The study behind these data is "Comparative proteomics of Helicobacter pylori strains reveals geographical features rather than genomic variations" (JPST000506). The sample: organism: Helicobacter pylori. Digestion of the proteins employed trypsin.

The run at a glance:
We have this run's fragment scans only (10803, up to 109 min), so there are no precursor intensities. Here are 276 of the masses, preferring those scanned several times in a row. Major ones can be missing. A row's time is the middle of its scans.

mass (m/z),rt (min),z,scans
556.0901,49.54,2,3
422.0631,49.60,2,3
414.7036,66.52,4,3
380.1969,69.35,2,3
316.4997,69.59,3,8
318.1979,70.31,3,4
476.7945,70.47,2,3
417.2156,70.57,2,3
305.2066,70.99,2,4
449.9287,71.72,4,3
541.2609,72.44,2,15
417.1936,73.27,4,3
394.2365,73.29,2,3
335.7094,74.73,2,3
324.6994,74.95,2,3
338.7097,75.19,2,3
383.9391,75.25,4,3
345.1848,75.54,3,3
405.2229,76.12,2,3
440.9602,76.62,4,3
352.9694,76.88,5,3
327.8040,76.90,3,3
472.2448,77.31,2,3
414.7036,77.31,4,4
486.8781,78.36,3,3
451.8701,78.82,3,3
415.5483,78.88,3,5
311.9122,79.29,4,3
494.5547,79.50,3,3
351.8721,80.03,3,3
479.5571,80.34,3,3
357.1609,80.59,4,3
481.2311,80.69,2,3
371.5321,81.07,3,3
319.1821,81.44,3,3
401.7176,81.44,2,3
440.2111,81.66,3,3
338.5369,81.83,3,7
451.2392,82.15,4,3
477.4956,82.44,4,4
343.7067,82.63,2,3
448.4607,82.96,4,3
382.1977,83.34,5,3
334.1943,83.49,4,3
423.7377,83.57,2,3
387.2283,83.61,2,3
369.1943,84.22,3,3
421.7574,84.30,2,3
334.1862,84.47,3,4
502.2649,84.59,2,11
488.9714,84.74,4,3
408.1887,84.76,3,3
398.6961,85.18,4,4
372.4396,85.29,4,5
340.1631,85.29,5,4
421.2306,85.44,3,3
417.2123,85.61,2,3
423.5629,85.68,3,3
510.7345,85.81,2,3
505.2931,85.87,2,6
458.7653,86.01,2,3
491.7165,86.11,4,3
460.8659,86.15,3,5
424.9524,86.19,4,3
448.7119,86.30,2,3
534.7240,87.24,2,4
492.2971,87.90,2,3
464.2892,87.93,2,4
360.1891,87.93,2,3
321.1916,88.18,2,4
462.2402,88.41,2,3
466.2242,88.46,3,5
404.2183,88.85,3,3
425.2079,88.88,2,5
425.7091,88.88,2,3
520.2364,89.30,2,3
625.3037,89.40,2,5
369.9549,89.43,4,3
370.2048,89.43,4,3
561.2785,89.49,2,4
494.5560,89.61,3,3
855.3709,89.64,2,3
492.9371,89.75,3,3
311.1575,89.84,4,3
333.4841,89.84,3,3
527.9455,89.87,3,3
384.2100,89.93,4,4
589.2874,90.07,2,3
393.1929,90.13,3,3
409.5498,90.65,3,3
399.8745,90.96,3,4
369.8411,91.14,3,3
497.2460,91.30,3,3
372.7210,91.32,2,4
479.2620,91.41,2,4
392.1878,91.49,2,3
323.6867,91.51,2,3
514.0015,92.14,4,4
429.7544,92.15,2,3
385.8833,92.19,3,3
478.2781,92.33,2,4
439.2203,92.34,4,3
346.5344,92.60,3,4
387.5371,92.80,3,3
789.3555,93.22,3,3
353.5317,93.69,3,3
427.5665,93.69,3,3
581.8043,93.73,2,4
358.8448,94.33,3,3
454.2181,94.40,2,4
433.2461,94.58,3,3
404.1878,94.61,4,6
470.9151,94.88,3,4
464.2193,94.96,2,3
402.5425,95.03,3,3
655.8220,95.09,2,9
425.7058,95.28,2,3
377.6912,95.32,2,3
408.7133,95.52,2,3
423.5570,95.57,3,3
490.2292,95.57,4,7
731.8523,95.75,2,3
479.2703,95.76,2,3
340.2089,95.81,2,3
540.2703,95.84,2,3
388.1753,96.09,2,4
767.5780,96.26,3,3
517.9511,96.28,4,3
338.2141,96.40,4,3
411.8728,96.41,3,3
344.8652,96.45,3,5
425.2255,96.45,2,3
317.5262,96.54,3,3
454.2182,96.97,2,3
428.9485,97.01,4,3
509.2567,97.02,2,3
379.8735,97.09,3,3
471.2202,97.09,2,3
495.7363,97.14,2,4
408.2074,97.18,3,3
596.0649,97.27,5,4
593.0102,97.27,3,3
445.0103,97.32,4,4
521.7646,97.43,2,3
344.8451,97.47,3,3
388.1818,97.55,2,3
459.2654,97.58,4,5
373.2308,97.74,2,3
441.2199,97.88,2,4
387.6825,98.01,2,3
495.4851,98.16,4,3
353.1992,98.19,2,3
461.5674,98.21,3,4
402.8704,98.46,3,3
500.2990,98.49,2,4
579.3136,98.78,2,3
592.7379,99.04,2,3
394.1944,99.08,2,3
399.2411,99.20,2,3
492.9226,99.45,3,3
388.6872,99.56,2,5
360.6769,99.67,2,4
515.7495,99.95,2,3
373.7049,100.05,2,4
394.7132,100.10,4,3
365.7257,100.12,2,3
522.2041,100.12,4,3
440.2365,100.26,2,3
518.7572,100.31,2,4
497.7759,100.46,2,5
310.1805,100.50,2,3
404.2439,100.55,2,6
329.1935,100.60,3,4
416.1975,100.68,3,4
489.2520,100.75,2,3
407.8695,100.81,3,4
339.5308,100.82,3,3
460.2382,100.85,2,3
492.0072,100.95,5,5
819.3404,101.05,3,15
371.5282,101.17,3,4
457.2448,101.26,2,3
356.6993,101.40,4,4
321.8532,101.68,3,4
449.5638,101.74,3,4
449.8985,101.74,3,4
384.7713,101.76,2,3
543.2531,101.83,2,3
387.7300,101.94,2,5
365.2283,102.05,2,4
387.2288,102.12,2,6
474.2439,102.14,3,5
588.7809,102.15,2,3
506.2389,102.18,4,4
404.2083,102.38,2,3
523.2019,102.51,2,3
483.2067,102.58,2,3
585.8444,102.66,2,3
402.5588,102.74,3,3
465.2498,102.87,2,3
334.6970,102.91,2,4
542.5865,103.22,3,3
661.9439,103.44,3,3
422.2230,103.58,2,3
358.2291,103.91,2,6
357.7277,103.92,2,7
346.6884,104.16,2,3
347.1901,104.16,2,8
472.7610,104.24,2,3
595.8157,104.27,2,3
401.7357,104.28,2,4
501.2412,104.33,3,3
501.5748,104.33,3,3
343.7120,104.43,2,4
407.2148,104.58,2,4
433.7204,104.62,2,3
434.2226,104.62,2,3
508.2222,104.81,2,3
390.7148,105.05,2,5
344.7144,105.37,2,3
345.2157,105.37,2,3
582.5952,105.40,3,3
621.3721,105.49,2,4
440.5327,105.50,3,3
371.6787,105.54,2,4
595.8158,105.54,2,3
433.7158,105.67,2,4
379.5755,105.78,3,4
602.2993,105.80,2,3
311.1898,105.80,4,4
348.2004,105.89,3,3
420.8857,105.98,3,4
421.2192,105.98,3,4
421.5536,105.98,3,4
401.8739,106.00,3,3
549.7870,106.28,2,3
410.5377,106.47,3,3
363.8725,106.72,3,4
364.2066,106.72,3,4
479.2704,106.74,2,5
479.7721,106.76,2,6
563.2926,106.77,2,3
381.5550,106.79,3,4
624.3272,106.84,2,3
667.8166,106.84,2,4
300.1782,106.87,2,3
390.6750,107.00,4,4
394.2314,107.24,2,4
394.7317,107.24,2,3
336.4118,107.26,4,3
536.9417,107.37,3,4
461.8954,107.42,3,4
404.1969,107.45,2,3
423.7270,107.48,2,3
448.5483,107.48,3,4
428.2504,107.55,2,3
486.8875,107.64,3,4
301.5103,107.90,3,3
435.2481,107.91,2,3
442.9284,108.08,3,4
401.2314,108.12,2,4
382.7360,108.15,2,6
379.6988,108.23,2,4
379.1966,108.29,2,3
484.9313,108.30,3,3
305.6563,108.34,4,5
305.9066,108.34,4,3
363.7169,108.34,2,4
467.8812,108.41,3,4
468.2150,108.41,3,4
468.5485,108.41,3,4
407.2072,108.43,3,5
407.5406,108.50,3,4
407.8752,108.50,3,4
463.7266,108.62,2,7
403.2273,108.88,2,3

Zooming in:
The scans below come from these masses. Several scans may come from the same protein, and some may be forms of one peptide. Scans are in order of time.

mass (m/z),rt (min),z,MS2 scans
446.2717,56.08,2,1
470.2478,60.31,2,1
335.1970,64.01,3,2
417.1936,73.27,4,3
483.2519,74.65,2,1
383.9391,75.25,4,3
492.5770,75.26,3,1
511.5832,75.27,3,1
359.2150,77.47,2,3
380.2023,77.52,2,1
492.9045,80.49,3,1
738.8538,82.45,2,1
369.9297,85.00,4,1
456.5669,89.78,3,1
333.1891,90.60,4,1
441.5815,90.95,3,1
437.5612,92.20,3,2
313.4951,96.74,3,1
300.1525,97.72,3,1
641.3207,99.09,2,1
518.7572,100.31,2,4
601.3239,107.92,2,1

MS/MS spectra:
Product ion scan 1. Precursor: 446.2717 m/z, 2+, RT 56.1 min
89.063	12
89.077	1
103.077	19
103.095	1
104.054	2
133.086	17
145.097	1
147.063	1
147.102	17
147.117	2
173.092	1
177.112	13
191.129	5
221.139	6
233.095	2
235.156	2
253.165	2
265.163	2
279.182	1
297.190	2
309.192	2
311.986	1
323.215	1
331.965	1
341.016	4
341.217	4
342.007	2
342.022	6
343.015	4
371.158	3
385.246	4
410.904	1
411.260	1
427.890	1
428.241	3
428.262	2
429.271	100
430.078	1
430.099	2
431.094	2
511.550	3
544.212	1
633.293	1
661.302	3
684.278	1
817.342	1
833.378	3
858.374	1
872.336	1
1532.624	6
Peaks accounted for: nothing assigned
Plausible peptides: no peptide assigned

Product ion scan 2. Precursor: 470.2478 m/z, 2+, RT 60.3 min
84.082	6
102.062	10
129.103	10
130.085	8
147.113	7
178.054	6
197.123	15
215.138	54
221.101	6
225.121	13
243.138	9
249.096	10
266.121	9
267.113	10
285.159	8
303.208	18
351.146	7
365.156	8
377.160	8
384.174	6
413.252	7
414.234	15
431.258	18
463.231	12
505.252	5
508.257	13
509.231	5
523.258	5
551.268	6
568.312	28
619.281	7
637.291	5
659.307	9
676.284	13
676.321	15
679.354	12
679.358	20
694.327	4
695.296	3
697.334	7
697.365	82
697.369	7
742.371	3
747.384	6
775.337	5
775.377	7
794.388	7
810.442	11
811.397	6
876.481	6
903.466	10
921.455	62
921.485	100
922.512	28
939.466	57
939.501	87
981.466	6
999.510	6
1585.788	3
Peaks accounted for:
* 147.113 = y1
* 303.208 = y3
* 431.258 = y4
* 568.312 = y5
* 697.365 = y6
* 810.442 = y7
* 243.138 = b2
* 509.231 = b4
* 637.291 = b5
* 694.327 = b6
* 129.103 = y1-H2O
* 130.085 = y1-NH3
* 413.252 = y4-H2O
* 414.234 = y4-NH3
* 679.354 = y6-H2O
* 225.121 = b2-H2O
* 619.281 = b5-H2O
* 775.377 = b7-H2O
* 215.138 = a2
Plausible peptides:
#1 EIEHQGVK | confident, 99%

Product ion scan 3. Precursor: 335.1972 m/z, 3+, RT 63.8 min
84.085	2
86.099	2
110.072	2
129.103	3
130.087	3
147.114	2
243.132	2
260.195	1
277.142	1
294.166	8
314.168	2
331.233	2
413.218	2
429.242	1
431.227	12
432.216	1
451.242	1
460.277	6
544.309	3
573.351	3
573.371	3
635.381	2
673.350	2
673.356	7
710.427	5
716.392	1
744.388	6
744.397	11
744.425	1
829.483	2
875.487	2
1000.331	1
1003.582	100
Peaks accounted for:
* 147.114 = y1
* 260.195 = y2
* 331.233 = y3
* 460.277 = y4
* 573.351 = y5
* 710.427 = y6
* 294.166 = b2
* 431.227 = b3
* 544.309 = b4
* 673.356 = b5
* 744.388 = b6
* 429.242 = b7²⁺
* 129.103 = y1-H2O
* 130.087 = y1-NH3
* 829.483 = y7-H2O
* 277.142 = b2-NH3
* 413.218 = b3-H2O
* 716.392 = a6
* 1003.582 = precursor
* 314.168 = int(LEA)
* 86.099 = Imm-L/I
* 110.072 = Imm-H
Plausible peptides:
#1 RHHLEAIK | confident, 99%

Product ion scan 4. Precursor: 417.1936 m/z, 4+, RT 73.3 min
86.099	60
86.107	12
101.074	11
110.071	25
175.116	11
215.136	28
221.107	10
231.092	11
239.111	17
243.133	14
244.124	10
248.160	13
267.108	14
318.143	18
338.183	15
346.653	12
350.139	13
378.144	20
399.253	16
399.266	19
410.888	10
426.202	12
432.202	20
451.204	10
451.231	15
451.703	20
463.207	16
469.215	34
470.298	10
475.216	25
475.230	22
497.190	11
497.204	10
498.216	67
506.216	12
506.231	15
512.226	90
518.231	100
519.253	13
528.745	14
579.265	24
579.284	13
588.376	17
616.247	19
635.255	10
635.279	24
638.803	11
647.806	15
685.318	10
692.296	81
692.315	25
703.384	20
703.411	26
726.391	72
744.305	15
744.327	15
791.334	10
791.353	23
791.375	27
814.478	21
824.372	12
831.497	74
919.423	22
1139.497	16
Peaks accounted for:
* 175.116 = y1
* 338.183 = y2
* 498.216 = y3
* 635.279 = y4
* 318.143 = y4²⁺
* 692.296 = y5
* 346.653 = y5²⁺
* 791.353 = y6
* 919.423 = y7
* 528.745 = y8²⁺
* 579.265 = y9²⁺
* 647.806 = y10²⁺
* 432.202 = y10³⁺
* 475.216 = y11³⁺
* 518.231 = y12³⁺
* 243.133 = b2
* 451.703 = y7-NH3²⁺
* 638.803 = y10-H2O²⁺
* 215.136 = a2
* 267.108 = int(EH)
* 497.204 = int(EEHT)
* 86.099 = Imm-L/I
* 110.071 = Imm-H
Plausible peptides:
#1 IEEHTHQVGHC[Carbamidomethyl]YR | confident, 99%

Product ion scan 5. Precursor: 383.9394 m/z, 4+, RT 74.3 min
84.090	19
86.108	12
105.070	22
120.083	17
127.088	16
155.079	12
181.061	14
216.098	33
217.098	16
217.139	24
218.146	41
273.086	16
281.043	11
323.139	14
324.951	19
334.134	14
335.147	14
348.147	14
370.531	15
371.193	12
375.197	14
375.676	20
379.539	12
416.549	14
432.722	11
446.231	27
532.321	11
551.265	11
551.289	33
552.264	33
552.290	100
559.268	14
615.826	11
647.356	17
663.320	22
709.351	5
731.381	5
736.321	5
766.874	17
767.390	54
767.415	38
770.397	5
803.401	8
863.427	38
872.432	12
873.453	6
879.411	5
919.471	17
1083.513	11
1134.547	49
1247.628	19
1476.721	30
Peaks accounted for: nothing assigned
Plausible peptides: unknown

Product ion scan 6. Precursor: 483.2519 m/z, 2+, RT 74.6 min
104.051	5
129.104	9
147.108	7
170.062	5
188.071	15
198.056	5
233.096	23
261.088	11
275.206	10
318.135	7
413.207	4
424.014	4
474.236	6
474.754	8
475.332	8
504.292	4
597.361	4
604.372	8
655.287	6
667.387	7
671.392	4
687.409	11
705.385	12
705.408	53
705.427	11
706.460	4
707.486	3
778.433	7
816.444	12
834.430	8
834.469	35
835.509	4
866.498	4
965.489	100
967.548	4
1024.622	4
Peaks accounted for:
* 275.206 = y2
* 475.332 = y4
* 604.372 = y5
* 705.408 = y6
* 834.469 = y7
* 261.088 = b2
* 129.104 = y1-H2O
* 687.409 = y6-H2O
* 816.444 = y7-H2O
* 233.096 = a2
* 104.051 = Imm-M
Plausible peptides:
#1 METESLKK | confident, 99%

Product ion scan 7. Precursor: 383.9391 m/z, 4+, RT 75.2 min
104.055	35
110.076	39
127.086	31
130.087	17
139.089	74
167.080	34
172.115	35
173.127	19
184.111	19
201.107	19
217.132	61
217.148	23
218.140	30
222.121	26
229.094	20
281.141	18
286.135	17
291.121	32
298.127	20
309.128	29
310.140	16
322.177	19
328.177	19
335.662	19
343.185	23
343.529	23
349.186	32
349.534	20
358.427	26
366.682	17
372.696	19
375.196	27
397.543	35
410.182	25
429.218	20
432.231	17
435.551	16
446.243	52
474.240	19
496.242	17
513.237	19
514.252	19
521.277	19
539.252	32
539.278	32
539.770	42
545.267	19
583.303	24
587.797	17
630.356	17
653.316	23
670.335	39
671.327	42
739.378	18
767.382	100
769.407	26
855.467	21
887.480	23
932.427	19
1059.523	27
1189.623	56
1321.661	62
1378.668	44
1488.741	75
Peaks accounted for:
* 375.196 = y3
* 446.243 = y4
* 583.303 = y5
* 670.335 = y6
* 769.407 = y7
* 539.278 = y10²⁺
* 397.543 = y11³⁺
* 1321.661 = y12
* 130.087 = y1-NH3
* 429.218 = y4-NH3
* 653.316 = y6-NH3
* 1059.523 = y10-H2O
* 184.111 = a2
* 410.182 = int(SHAN)
* 104.055 = Imm-M
Plausible peptides:
#1 [Carbamidomethyl]-GPMIGNHVSHANNK | possible, 60%
#2 GPMIGNH[Carbamidomethyl]VSHANNK | unlikely, 10%
Localization is not certain.

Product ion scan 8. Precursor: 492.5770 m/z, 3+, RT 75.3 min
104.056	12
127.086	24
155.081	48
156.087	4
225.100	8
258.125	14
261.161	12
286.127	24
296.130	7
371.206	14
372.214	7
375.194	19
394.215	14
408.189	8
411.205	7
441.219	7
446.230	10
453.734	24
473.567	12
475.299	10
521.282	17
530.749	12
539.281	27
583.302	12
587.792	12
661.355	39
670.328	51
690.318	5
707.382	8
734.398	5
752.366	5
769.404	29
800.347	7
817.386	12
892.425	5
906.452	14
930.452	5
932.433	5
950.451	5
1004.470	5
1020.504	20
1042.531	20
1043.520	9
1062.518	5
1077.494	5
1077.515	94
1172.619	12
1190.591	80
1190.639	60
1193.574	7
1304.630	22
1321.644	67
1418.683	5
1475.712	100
Peaks accounted for:
* 375.194 = y3
* 446.230 = y4
* 583.302 = y5
* 670.328 = y6
* 769.404 = y7
* 906.452 = y8
* 453.734 = y8²⁺
* 1020.504 = y9
* 1077.515 = y10
* 1190.591 = y11
* 1321.644 = y12
* 441.219 = y12³⁺
* 1418.683 = y13
* 473.567 = y13³⁺
* 155.081 = b2
* 286.127 = b3
* 752.366 = y7-NH3
* 530.749 = y10-NH3²⁺
* 1304.630 = y12-NH3
* 127.086 = a2
* 258.125 = a3
* 1475.712 = precursor
* 225.100 = int(SH)
Plausible peptides:
#1 GPMIGNHVSHANNK | confident, 99%

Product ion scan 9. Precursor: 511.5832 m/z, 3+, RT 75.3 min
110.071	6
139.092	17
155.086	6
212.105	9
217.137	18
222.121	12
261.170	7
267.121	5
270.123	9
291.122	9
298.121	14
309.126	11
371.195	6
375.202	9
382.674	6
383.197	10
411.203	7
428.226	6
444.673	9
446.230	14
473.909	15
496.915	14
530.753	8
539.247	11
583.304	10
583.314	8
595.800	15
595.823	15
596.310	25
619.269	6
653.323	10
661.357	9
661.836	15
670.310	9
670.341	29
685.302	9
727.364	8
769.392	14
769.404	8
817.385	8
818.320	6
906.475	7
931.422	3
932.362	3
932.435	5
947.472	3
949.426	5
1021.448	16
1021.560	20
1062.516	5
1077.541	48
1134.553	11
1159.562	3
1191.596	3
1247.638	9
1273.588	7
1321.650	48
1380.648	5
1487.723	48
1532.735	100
Peaks accounted for:
* 375.202 = y3
* 446.230 = y4
* 583.304 = y5
* 769.392 = y7
* 595.800 = y11²⁺
* 1321.650 = y12
* 212.105 = b2
* 382.674 = b7²⁺
* 428.226 = y4-H2O
* 530.753 = y10-NH3²⁺
* 932.435 = b9-H2O
* 685.302 = b13-NH3²⁺
* 1532.735 = precursor
* 110.071 = Imm-H
Plausible peptides:
#1 [Carbamidomethyl]-GPMIGNHVSHANNK | unlikely, 35%

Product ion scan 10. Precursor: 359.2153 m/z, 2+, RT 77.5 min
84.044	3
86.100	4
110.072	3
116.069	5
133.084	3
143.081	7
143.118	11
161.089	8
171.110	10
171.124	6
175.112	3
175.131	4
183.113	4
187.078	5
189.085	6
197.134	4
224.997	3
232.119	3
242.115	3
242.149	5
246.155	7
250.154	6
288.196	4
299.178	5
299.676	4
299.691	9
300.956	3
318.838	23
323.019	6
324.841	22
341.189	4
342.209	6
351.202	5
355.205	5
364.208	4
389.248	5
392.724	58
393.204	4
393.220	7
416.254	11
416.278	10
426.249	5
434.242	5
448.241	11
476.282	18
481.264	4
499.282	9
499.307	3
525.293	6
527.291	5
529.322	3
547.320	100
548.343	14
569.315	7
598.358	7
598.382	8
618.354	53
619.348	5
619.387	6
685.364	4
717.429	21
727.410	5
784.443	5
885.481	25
Peaks accounted for:
* 389.248 = y3
* 476.282 = y4
* 547.320 = y5
* 618.354 = y6
* 171.110 = b2
* 242.149 = b3
* 525.293 = b6-H2O
* 143.118 = a2
Plausible peptides:
#1 VAASTLR | probable, 90%

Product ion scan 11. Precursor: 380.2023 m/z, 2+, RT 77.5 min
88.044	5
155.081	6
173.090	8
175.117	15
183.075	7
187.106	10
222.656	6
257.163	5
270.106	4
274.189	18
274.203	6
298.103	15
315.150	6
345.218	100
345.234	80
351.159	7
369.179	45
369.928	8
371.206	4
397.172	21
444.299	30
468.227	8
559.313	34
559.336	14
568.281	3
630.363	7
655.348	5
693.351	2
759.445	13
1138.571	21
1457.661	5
Peaks accounted for:
* 175.117 = y1
* 274.189 = y2
* 345.218 = y3
* 444.299 = y4
* 559.313 = y5
* 630.363 = y6
* 257.163 = y2-NH3
* 183.075 = b2-H2O
* 298.103 = b3-H2O
* 397.172 = b4-H2O
* 173.090 = a2
Plausible peptides:
#1 EADVAVR | confident, 99%

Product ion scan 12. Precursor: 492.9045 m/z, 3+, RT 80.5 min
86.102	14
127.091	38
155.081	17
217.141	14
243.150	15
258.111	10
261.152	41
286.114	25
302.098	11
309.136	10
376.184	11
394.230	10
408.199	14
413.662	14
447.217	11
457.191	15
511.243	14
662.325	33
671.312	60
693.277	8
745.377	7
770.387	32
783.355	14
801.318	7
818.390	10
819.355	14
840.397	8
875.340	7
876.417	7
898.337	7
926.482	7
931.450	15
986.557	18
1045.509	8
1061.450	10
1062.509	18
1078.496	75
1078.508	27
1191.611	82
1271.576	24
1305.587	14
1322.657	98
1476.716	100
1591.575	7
Relative to scan 8, this peptide measures about 0.98 Da heavier. The peaks in common include that scan's b2. Shifted by that mass: scan 8's y3 to 376.184, y4 to 447.217, y6 to 671.312, y7 to 770.387, y10 to 1078.508.
Peaks accounted for:
* 261.152 = y2
* 376.184 = y3
* 447.217 = y4
* 671.312 = y6
* 770.387 = y7
* 511.243 = y9²⁺
* 1078.508 = y10
* 155.081 = b2
* 1305.587 = y12-NH3
* 876.417 = b9-NH3
* 408.199 = int(GNHV)
Plausible peptides:
#1 GPMIGNHVSHAN[Deamidated]NK | probable, 95%

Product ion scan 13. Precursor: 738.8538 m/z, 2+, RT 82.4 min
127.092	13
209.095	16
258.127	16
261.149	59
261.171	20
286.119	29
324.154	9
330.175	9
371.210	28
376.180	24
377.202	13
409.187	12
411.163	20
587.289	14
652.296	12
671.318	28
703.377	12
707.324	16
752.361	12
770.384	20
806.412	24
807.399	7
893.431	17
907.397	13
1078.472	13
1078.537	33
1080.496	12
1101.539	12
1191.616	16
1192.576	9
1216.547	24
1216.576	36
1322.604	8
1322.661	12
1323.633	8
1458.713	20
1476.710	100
The same neutral mass as scan 12, at another charge, but 2 min later. The peaks in common include scan 12's y3, y6 and y7.
Peaks accounted for:
* 376.180 = y3
* 671.318 = y6
* 770.384 = y7
* 1322.604 = y12
* 286.119 = b3
* 707.324 = b7
* 806.412 = b8
* 893.431 = b9
* 1101.539 = b11
* 1216.547 = b12
* 752.361 = y7-H2O
* 587.289 = y11-H2O²⁺
* 258.127 = a3
* 411.163 = int(SHAN[Deamidated])
Plausible peptides:
#1 GPMIGNHVSHAN[Deamidated]NK | possible, 60%
#2 GPMIGNHVSHANN[Deamidated]K | unlikely, 30%
Localization is not certain.

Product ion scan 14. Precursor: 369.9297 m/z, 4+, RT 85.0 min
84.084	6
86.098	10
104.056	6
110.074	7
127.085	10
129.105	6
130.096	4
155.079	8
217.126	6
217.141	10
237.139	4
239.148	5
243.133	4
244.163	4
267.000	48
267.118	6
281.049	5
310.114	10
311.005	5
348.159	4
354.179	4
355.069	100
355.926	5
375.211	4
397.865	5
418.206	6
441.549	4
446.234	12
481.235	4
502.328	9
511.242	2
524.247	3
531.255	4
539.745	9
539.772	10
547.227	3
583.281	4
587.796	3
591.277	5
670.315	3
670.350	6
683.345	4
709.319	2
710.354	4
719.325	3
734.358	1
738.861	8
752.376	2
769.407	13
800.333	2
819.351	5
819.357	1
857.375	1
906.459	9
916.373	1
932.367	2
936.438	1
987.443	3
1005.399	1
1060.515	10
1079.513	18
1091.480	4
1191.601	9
Compared with scan 8, the neutral mass is about 0.98 Da heavier. Recurring here: scan 8's b2, y4, y6, y7 and y8. Shifted by that mass, divided by the ion's charge: scan 8's y12³⁺ to 441.549.
Peaks accounted for:
* 446.234 = y4
* 670.315 = y6
* 769.407 = y7
* 906.459 = y8
* 511.242 = y9²⁺
* 539.745 = y10²⁺
* 1191.601 = y11
* 397.865 = y11³⁺
* 441.549 = y12³⁺
* 710.354 = y13²⁺
* 155.079 = b2
* 752.376 = y7-NH3
* 127.085 = a2
* 310.114 = int(GN[Deamidated]H)
* 86.098 = Imm-L/I
* 110.074 = Imm-H
Plausible peptides:
#1 GPMIGN[Deamidated]HVSHANNK | probable, 95%

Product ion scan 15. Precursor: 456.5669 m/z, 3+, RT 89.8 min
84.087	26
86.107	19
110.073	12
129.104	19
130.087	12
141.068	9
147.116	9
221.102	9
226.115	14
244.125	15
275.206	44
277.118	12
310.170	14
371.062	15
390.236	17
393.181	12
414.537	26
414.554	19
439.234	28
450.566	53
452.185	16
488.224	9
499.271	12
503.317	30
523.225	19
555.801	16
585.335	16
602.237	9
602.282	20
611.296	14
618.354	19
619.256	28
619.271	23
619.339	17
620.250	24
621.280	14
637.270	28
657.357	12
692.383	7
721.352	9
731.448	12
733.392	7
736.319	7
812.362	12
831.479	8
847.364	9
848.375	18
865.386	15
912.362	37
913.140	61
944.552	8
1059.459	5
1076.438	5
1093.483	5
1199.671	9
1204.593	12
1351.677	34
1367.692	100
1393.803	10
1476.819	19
Peaks accounted for:
* 275.206 = y2
* 390.236 = y3
* 503.317 = y4
* 618.354 = y5
* 555.801 = y9²⁺
* 452.185 = b3
* 523.225 = b4
* 637.270 = b5
* 865.386 = b7
* 1093.483 = b9
* 611.296 = b10²⁺
* 130.087 = y1-NH3
* 619.256 = b5-H2O
* 620.250 = b5-NH3
* 847.364 = b7-H2O
* 602.282 = b10-H2O²⁺
* 450.566 = precursor-H2O³⁺
* 1367.692 = precursor
* 110.073 = Imm-H
Plausible peptides:
#1 EQH[Carbamidomethyl]ANLDLDKK | possible, 60%
#2 [Carbamidomethyl]-EQHANLDLDKK | unlikely, 10%
Localization is not certain.

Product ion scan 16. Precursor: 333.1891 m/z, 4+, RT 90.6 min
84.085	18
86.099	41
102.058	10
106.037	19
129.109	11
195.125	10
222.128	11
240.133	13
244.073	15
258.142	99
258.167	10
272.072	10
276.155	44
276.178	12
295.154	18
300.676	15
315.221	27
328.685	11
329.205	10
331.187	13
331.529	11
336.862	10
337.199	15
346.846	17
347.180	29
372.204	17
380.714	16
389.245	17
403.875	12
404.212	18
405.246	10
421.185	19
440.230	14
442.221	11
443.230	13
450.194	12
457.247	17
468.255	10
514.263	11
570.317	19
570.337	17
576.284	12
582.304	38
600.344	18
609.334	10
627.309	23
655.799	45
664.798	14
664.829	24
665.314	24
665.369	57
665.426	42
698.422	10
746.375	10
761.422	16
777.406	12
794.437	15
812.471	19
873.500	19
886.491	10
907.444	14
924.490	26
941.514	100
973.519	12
Peaks accounted for:
* 276.155 = y2
* 389.245 = y3
* 195.125 = y3²⁺
* 380.714 = y6²⁺
* 873.500 = y7
* 457.247 = b4
* 570.317 = b5
* 698.422 = b6
* 812.471 = b7
* 941.514 = b8
* 258.142 = y2-H2O
* 372.204 = y6-NH3²⁺
* 794.437 = b7-H2O
* 924.490 = b8-NH3
* 328.685 = precursor-H2O⁴⁺
* 86.099 = Imm-L/I
Plausible peptides:
#1 KAQEIKNELEK | probable, 90%

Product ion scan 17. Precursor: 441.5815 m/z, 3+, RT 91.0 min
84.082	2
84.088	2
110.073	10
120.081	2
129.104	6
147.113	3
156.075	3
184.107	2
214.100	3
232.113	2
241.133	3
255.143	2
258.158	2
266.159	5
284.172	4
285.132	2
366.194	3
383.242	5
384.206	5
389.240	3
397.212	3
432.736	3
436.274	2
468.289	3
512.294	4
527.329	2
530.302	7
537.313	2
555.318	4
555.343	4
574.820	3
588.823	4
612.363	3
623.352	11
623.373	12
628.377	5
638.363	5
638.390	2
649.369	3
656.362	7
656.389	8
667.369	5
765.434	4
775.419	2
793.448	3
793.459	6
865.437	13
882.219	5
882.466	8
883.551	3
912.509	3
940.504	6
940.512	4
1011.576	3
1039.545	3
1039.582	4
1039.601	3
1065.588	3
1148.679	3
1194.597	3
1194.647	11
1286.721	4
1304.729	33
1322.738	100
Peaks accounted for:
* 147.113 = y1
* 284.172 = y2
* 383.242 = y3
* 530.302 = y4
* 667.369 = y5
* 1065.588 = y9
* 258.158 = b2
* 468.289 = b4
* 555.318 = b5
* 656.362 = b6
* 397.212 = b7²⁺
* 940.504 = b8
* 1039.582 = b9
* 588.823 = b10²⁺
* 129.104 = y1-H2O
* 241.133 = b2-NH3
* 537.313 = b5-H2O
* 638.363 = b6-H2O
* 775.419 = b7-H2O
* 527.329 = a5
* 628.377 = a6
* 912.509 = a8
* 1011.576 = a9
* 1322.738 = precursor
* 384.206 = int(HFV)
* 84.082 = Imm-K-NH3
* 110.073 = Imm-H
* 120.081 = Imm-F
Plausible peptides:
#1 TRPLSTHFVHK | likely, 75%

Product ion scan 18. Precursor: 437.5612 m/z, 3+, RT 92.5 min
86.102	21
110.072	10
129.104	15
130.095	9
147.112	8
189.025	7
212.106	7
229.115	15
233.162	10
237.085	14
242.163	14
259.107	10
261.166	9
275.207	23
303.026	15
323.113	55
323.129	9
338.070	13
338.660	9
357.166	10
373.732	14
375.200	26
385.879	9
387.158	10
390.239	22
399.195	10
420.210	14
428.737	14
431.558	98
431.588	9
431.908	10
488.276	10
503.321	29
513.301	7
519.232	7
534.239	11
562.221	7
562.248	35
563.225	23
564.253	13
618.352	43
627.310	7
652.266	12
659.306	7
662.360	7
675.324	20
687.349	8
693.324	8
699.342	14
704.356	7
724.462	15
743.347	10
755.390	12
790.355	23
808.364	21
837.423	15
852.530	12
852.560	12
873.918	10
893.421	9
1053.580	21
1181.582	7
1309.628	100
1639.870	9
Peaks accounted for:
* 147.112 = y1
* 275.207 = y2
* 390.239 = y3
* 503.321 = y4
* 618.352 = y5
* 1053.580 = y9
* 693.324 = b6
* 808.364 = b7
* 129.104 = y1-H2O
* 562.248 = b5-H2O
* 563.225 = b5-NH3
* 675.324 = b6-H2O
* 338.660 = b6-NH3²⁺
* 790.355 = b7-H2O
* 431.558 = precursor-H2O³⁺
* 110.072 = Imm-H
Plausible peptides:
#1 EQHANLDLDKK | confident, 99%

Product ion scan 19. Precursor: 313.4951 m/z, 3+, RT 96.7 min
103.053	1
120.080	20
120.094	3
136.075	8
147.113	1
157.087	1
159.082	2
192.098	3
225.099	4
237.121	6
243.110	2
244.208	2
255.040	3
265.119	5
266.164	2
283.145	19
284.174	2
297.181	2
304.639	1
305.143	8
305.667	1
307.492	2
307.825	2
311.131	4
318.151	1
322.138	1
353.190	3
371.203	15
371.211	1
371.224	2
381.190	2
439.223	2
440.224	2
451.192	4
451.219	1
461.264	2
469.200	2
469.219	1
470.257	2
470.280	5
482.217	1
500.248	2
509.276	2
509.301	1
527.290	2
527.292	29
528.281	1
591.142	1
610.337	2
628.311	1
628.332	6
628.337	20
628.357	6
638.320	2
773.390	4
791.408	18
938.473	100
Peaks accounted for:
* 147.113 = y1
* 284.174 = y2
* 371.203 = y3
* 470.280 = y4
* 527.292 = y5
* 628.337 = y6
* 791.408 = y7
* 469.200 = b4
* 266.164 = y2-H2O
* 353.190 = y3-H2O
* 509.276 = y5-H2O
* 610.337 = y6-H2O
* 305.667 = y6-H2O²⁺
* 773.390 = y7-H2O
* 451.192 = b4-H2O
* 283.145 = a2
* 307.492 = precursor-H2O³⁺
* 307.825 = precursor-NH3³⁺
* 938.473 = precursor
* 225.099 = int(SH)
* 265.119 = int(YT)
* 322.138 = int(YTG)
* 381.190 = int(GVSH)
* 120.080 = Imm-F
* 136.075 = Imm-Y
Plausible peptides:
#1 FYTGVSHK | confident, 99%

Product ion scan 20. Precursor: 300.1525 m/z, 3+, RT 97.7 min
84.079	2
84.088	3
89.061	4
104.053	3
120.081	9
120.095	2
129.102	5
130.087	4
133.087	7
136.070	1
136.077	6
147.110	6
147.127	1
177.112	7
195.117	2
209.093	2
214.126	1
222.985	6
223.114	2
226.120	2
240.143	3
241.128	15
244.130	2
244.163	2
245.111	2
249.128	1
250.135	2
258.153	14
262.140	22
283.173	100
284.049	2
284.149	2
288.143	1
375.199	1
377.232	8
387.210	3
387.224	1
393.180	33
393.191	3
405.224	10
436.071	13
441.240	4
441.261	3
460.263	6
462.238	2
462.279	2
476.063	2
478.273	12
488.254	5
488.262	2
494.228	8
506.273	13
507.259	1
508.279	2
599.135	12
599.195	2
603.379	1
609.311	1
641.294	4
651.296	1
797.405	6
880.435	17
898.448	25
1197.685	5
Peaks accounted for:
* 147.110 = y1
* 262.140 = y2
* 393.180 = y3
* 494.228 = y4
* 641.294 = y5
* 797.405 = y6
* 258.153 = b2
* 405.224 = b3
* 506.273 = b4
* 129.102 = y1-H2O
* 130.087 = y1-NH3
* 244.130 = y2-H2O
* 245.111 = y2-NH3
* 240.143 = b2-H2O
* 241.128 = b2-NH3
* 387.210 = b3-H2O
* 488.262 = b4-H2O
* 377.232 = a3
* 898.448 = precursor
* 104.053 = Imm-M
* 120.081 = Imm-F
Plausible peptides:
#1 TRFTMDK | confident, 99%

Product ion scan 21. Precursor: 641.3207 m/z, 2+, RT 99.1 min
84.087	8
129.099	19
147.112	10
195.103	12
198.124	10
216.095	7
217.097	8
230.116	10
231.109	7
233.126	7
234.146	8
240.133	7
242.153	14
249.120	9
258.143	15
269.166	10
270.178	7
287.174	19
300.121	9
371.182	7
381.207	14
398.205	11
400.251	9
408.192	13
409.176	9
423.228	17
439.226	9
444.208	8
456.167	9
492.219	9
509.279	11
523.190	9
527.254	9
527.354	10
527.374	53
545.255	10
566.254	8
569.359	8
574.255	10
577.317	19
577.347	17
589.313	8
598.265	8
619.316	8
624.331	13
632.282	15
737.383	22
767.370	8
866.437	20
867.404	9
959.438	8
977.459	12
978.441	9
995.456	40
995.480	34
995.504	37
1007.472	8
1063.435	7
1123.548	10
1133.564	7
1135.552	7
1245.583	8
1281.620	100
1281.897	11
Peaks accounted for:
* 147.112 = y1
* 423.228 = y3
* 737.383 = y6
* 866.437 = y7
* 995.480 = y8
* 1123.548 = y9
* 287.174 = b2
* 545.255 = b4
* 632.282 = b5
* 258.143 = y2-H2O
* 977.459 = y8-H2O
* 978.441 = y8-NH3
* 269.166 = b2-H2O
* 398.205 = b3-H2O
* 527.254 = b4-H2O
* 444.208 = int(ESQV)
Plausible peptides:
#1 [Carbamidomethyl]-TKEESQVFEK | possible, 55%
#2 TK[Carbamidomethyl]EESQVFEK | unlikely, 30%
Localization is not certain.

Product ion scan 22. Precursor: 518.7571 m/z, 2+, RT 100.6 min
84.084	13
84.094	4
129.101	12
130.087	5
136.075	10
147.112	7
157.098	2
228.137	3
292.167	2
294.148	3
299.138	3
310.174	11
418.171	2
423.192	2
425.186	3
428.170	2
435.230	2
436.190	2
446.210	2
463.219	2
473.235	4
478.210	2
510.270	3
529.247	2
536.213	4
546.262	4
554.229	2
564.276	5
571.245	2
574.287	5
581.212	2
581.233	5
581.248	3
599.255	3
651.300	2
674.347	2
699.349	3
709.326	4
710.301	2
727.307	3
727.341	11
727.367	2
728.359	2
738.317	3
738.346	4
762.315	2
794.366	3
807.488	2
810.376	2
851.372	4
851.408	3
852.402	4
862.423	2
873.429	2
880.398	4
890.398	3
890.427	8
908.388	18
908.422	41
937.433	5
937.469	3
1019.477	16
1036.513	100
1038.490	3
Peaks accounted for:
* 147.112 = y1
* 310.174 = y2
* 473.235 = y3
* 574.287 = y4
* 794.366 = y6
* 851.408 = y7
* 908.422 = y8
* 564.276 = b6
* 727.341 = b7
* 890.398 = b8
* 129.101 = y1-H2O
* 130.087 = y1-NH3
* 292.167 = y2-H2O
* 446.210 = b5-NH3
* 546.262 = b6-H2O
* 709.326 = b7-H2O
* 710.301 = b7-NH3
* 699.349 = a7
* 1036.513 = precursor
* 136.075 = Imm-Y
Plausible peptides:
#1 KGGGYTYYK | confident, 99%

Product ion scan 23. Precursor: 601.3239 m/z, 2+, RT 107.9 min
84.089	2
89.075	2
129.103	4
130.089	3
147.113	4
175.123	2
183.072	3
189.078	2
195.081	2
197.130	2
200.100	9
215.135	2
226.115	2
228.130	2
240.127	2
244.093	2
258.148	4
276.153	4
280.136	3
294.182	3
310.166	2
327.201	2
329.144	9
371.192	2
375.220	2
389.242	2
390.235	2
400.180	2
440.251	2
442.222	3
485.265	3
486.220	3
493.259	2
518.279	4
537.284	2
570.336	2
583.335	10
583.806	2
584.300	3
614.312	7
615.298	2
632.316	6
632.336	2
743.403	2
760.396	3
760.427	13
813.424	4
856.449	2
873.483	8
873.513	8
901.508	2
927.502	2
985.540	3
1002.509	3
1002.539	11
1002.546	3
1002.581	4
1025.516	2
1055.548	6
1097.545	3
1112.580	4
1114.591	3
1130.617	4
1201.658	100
Compared with scan 16, this peptide measures about 128.09 Da lighter. Shared peaks include that scan's y2, y3 and y7. Moved by the same mass: that scan's b4 to 329.144 (b3 here), b5 to 442.222 (b4 here), b6 to 570.336 (b5 here), b8 to 813.424 (b7 here).
Peaks accounted for:
* 147.113 = y1
* 276.153 = y2
* 389.242 = y3
* 518.279 = y4
* 632.316 = y5
* 760.427 = y6
* 873.513 = y7
* 1002.546 = y8
* 1130.617 = y9
* 200.100 = b2
* 329.144 = b3
* 442.222 = b4
* 570.336 = b5
* 813.424 = b7
* 1055.548 = b9
* 129.103 = y1-H2O
* 258.148 = y2-H2O
* 614.312 = y5-H2O
* 615.298 = y5-NH3
* 743.403 = y6-NH3
* 493.259 = y8-NH3²⁺
* 1112.580 = y9-H2O
* 371.192 = int(QEI)
* 486.220 = int(NELE)
Plausible peptides:
#1 AQEIKNELEK | confident, 99%

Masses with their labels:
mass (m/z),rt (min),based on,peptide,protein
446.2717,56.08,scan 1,not assigned,-
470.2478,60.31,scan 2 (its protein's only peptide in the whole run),EIEHQGVK,Saccharopine dehydrogenase (A0A2A6UY84) (rests on one peptide)
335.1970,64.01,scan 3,RHHLEAIK,a variant or close relative of valS
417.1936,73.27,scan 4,IEEHTHQVGHC[Carbamidomethyl]YR,valS
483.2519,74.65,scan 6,METESLKK,a variant or close relative of clpB
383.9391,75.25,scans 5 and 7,[Carbamidomethyl]-GPMIGNHVSHANNK (uncertain),"rpmB, if the peptide is right"
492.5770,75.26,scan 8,GPMIGNHVSHANNK,rpmB
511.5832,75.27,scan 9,[Carbamidomethyl]-GPMIGNHVSHANNK (only a guess),"rpmB, if the peptide is right"
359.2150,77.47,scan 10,VAASTLR,rpmB
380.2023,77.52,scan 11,EADVAVR,ppsA
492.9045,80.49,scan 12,GPMIGNHVSHAN[Deamidated]NK,rpmB
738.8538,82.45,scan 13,GPMIGNHVSHAN[Deamidated]NK (site uncertain),rpmB
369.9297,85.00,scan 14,GPMIGN[Deamidated]HVSHANNK,rpmB
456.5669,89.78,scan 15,EQH[Carbamidomethyl]ANLDLDKK (uncertain),"a variant or close relative of rplI, if the peptide is right"
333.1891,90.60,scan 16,KAQEIKNELEK,topA
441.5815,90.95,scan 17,TRPLSTHFVHK (uncertain),-
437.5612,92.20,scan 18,EQHANLDLDKK,a variant or close relative of rplI
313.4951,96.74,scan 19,FYTGVSHK,fusA
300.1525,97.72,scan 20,TRFTMDK,valS
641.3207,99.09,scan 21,[Carbamidomethyl]-TKEESQVFEK (site uncertain),a variant or close relative of ppsA
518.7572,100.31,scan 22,KGGGYTYYK,Chemotaxis protein (A0AAX0RIZ2)
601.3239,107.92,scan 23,AQEIKNELEK,topA

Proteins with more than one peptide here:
- Scans 3, 4 and 20: 3 peptides of Valine--tRNA ligase (valS, A0A7K1P145) or of its close relatives.
- Scans 8, 10, 12, 13 and 14: 2 peptides of Large ribosomal subunit protein bL28 (rpmB, P66142). These scans cover residues 11-24 and 50-56 of its 62 residues. Scans 7 and 9 may belong here too.
- Scans 11 and 21: 2 peptides of Phosphoenolpyruvate synthase (ppsA, P56070) or of its close relatives.
- Scans 16 and 23: 2 peptides of DNA topoisomerase 1 (topA, P55991). These scans cover residues 223-233 of its 736 residues.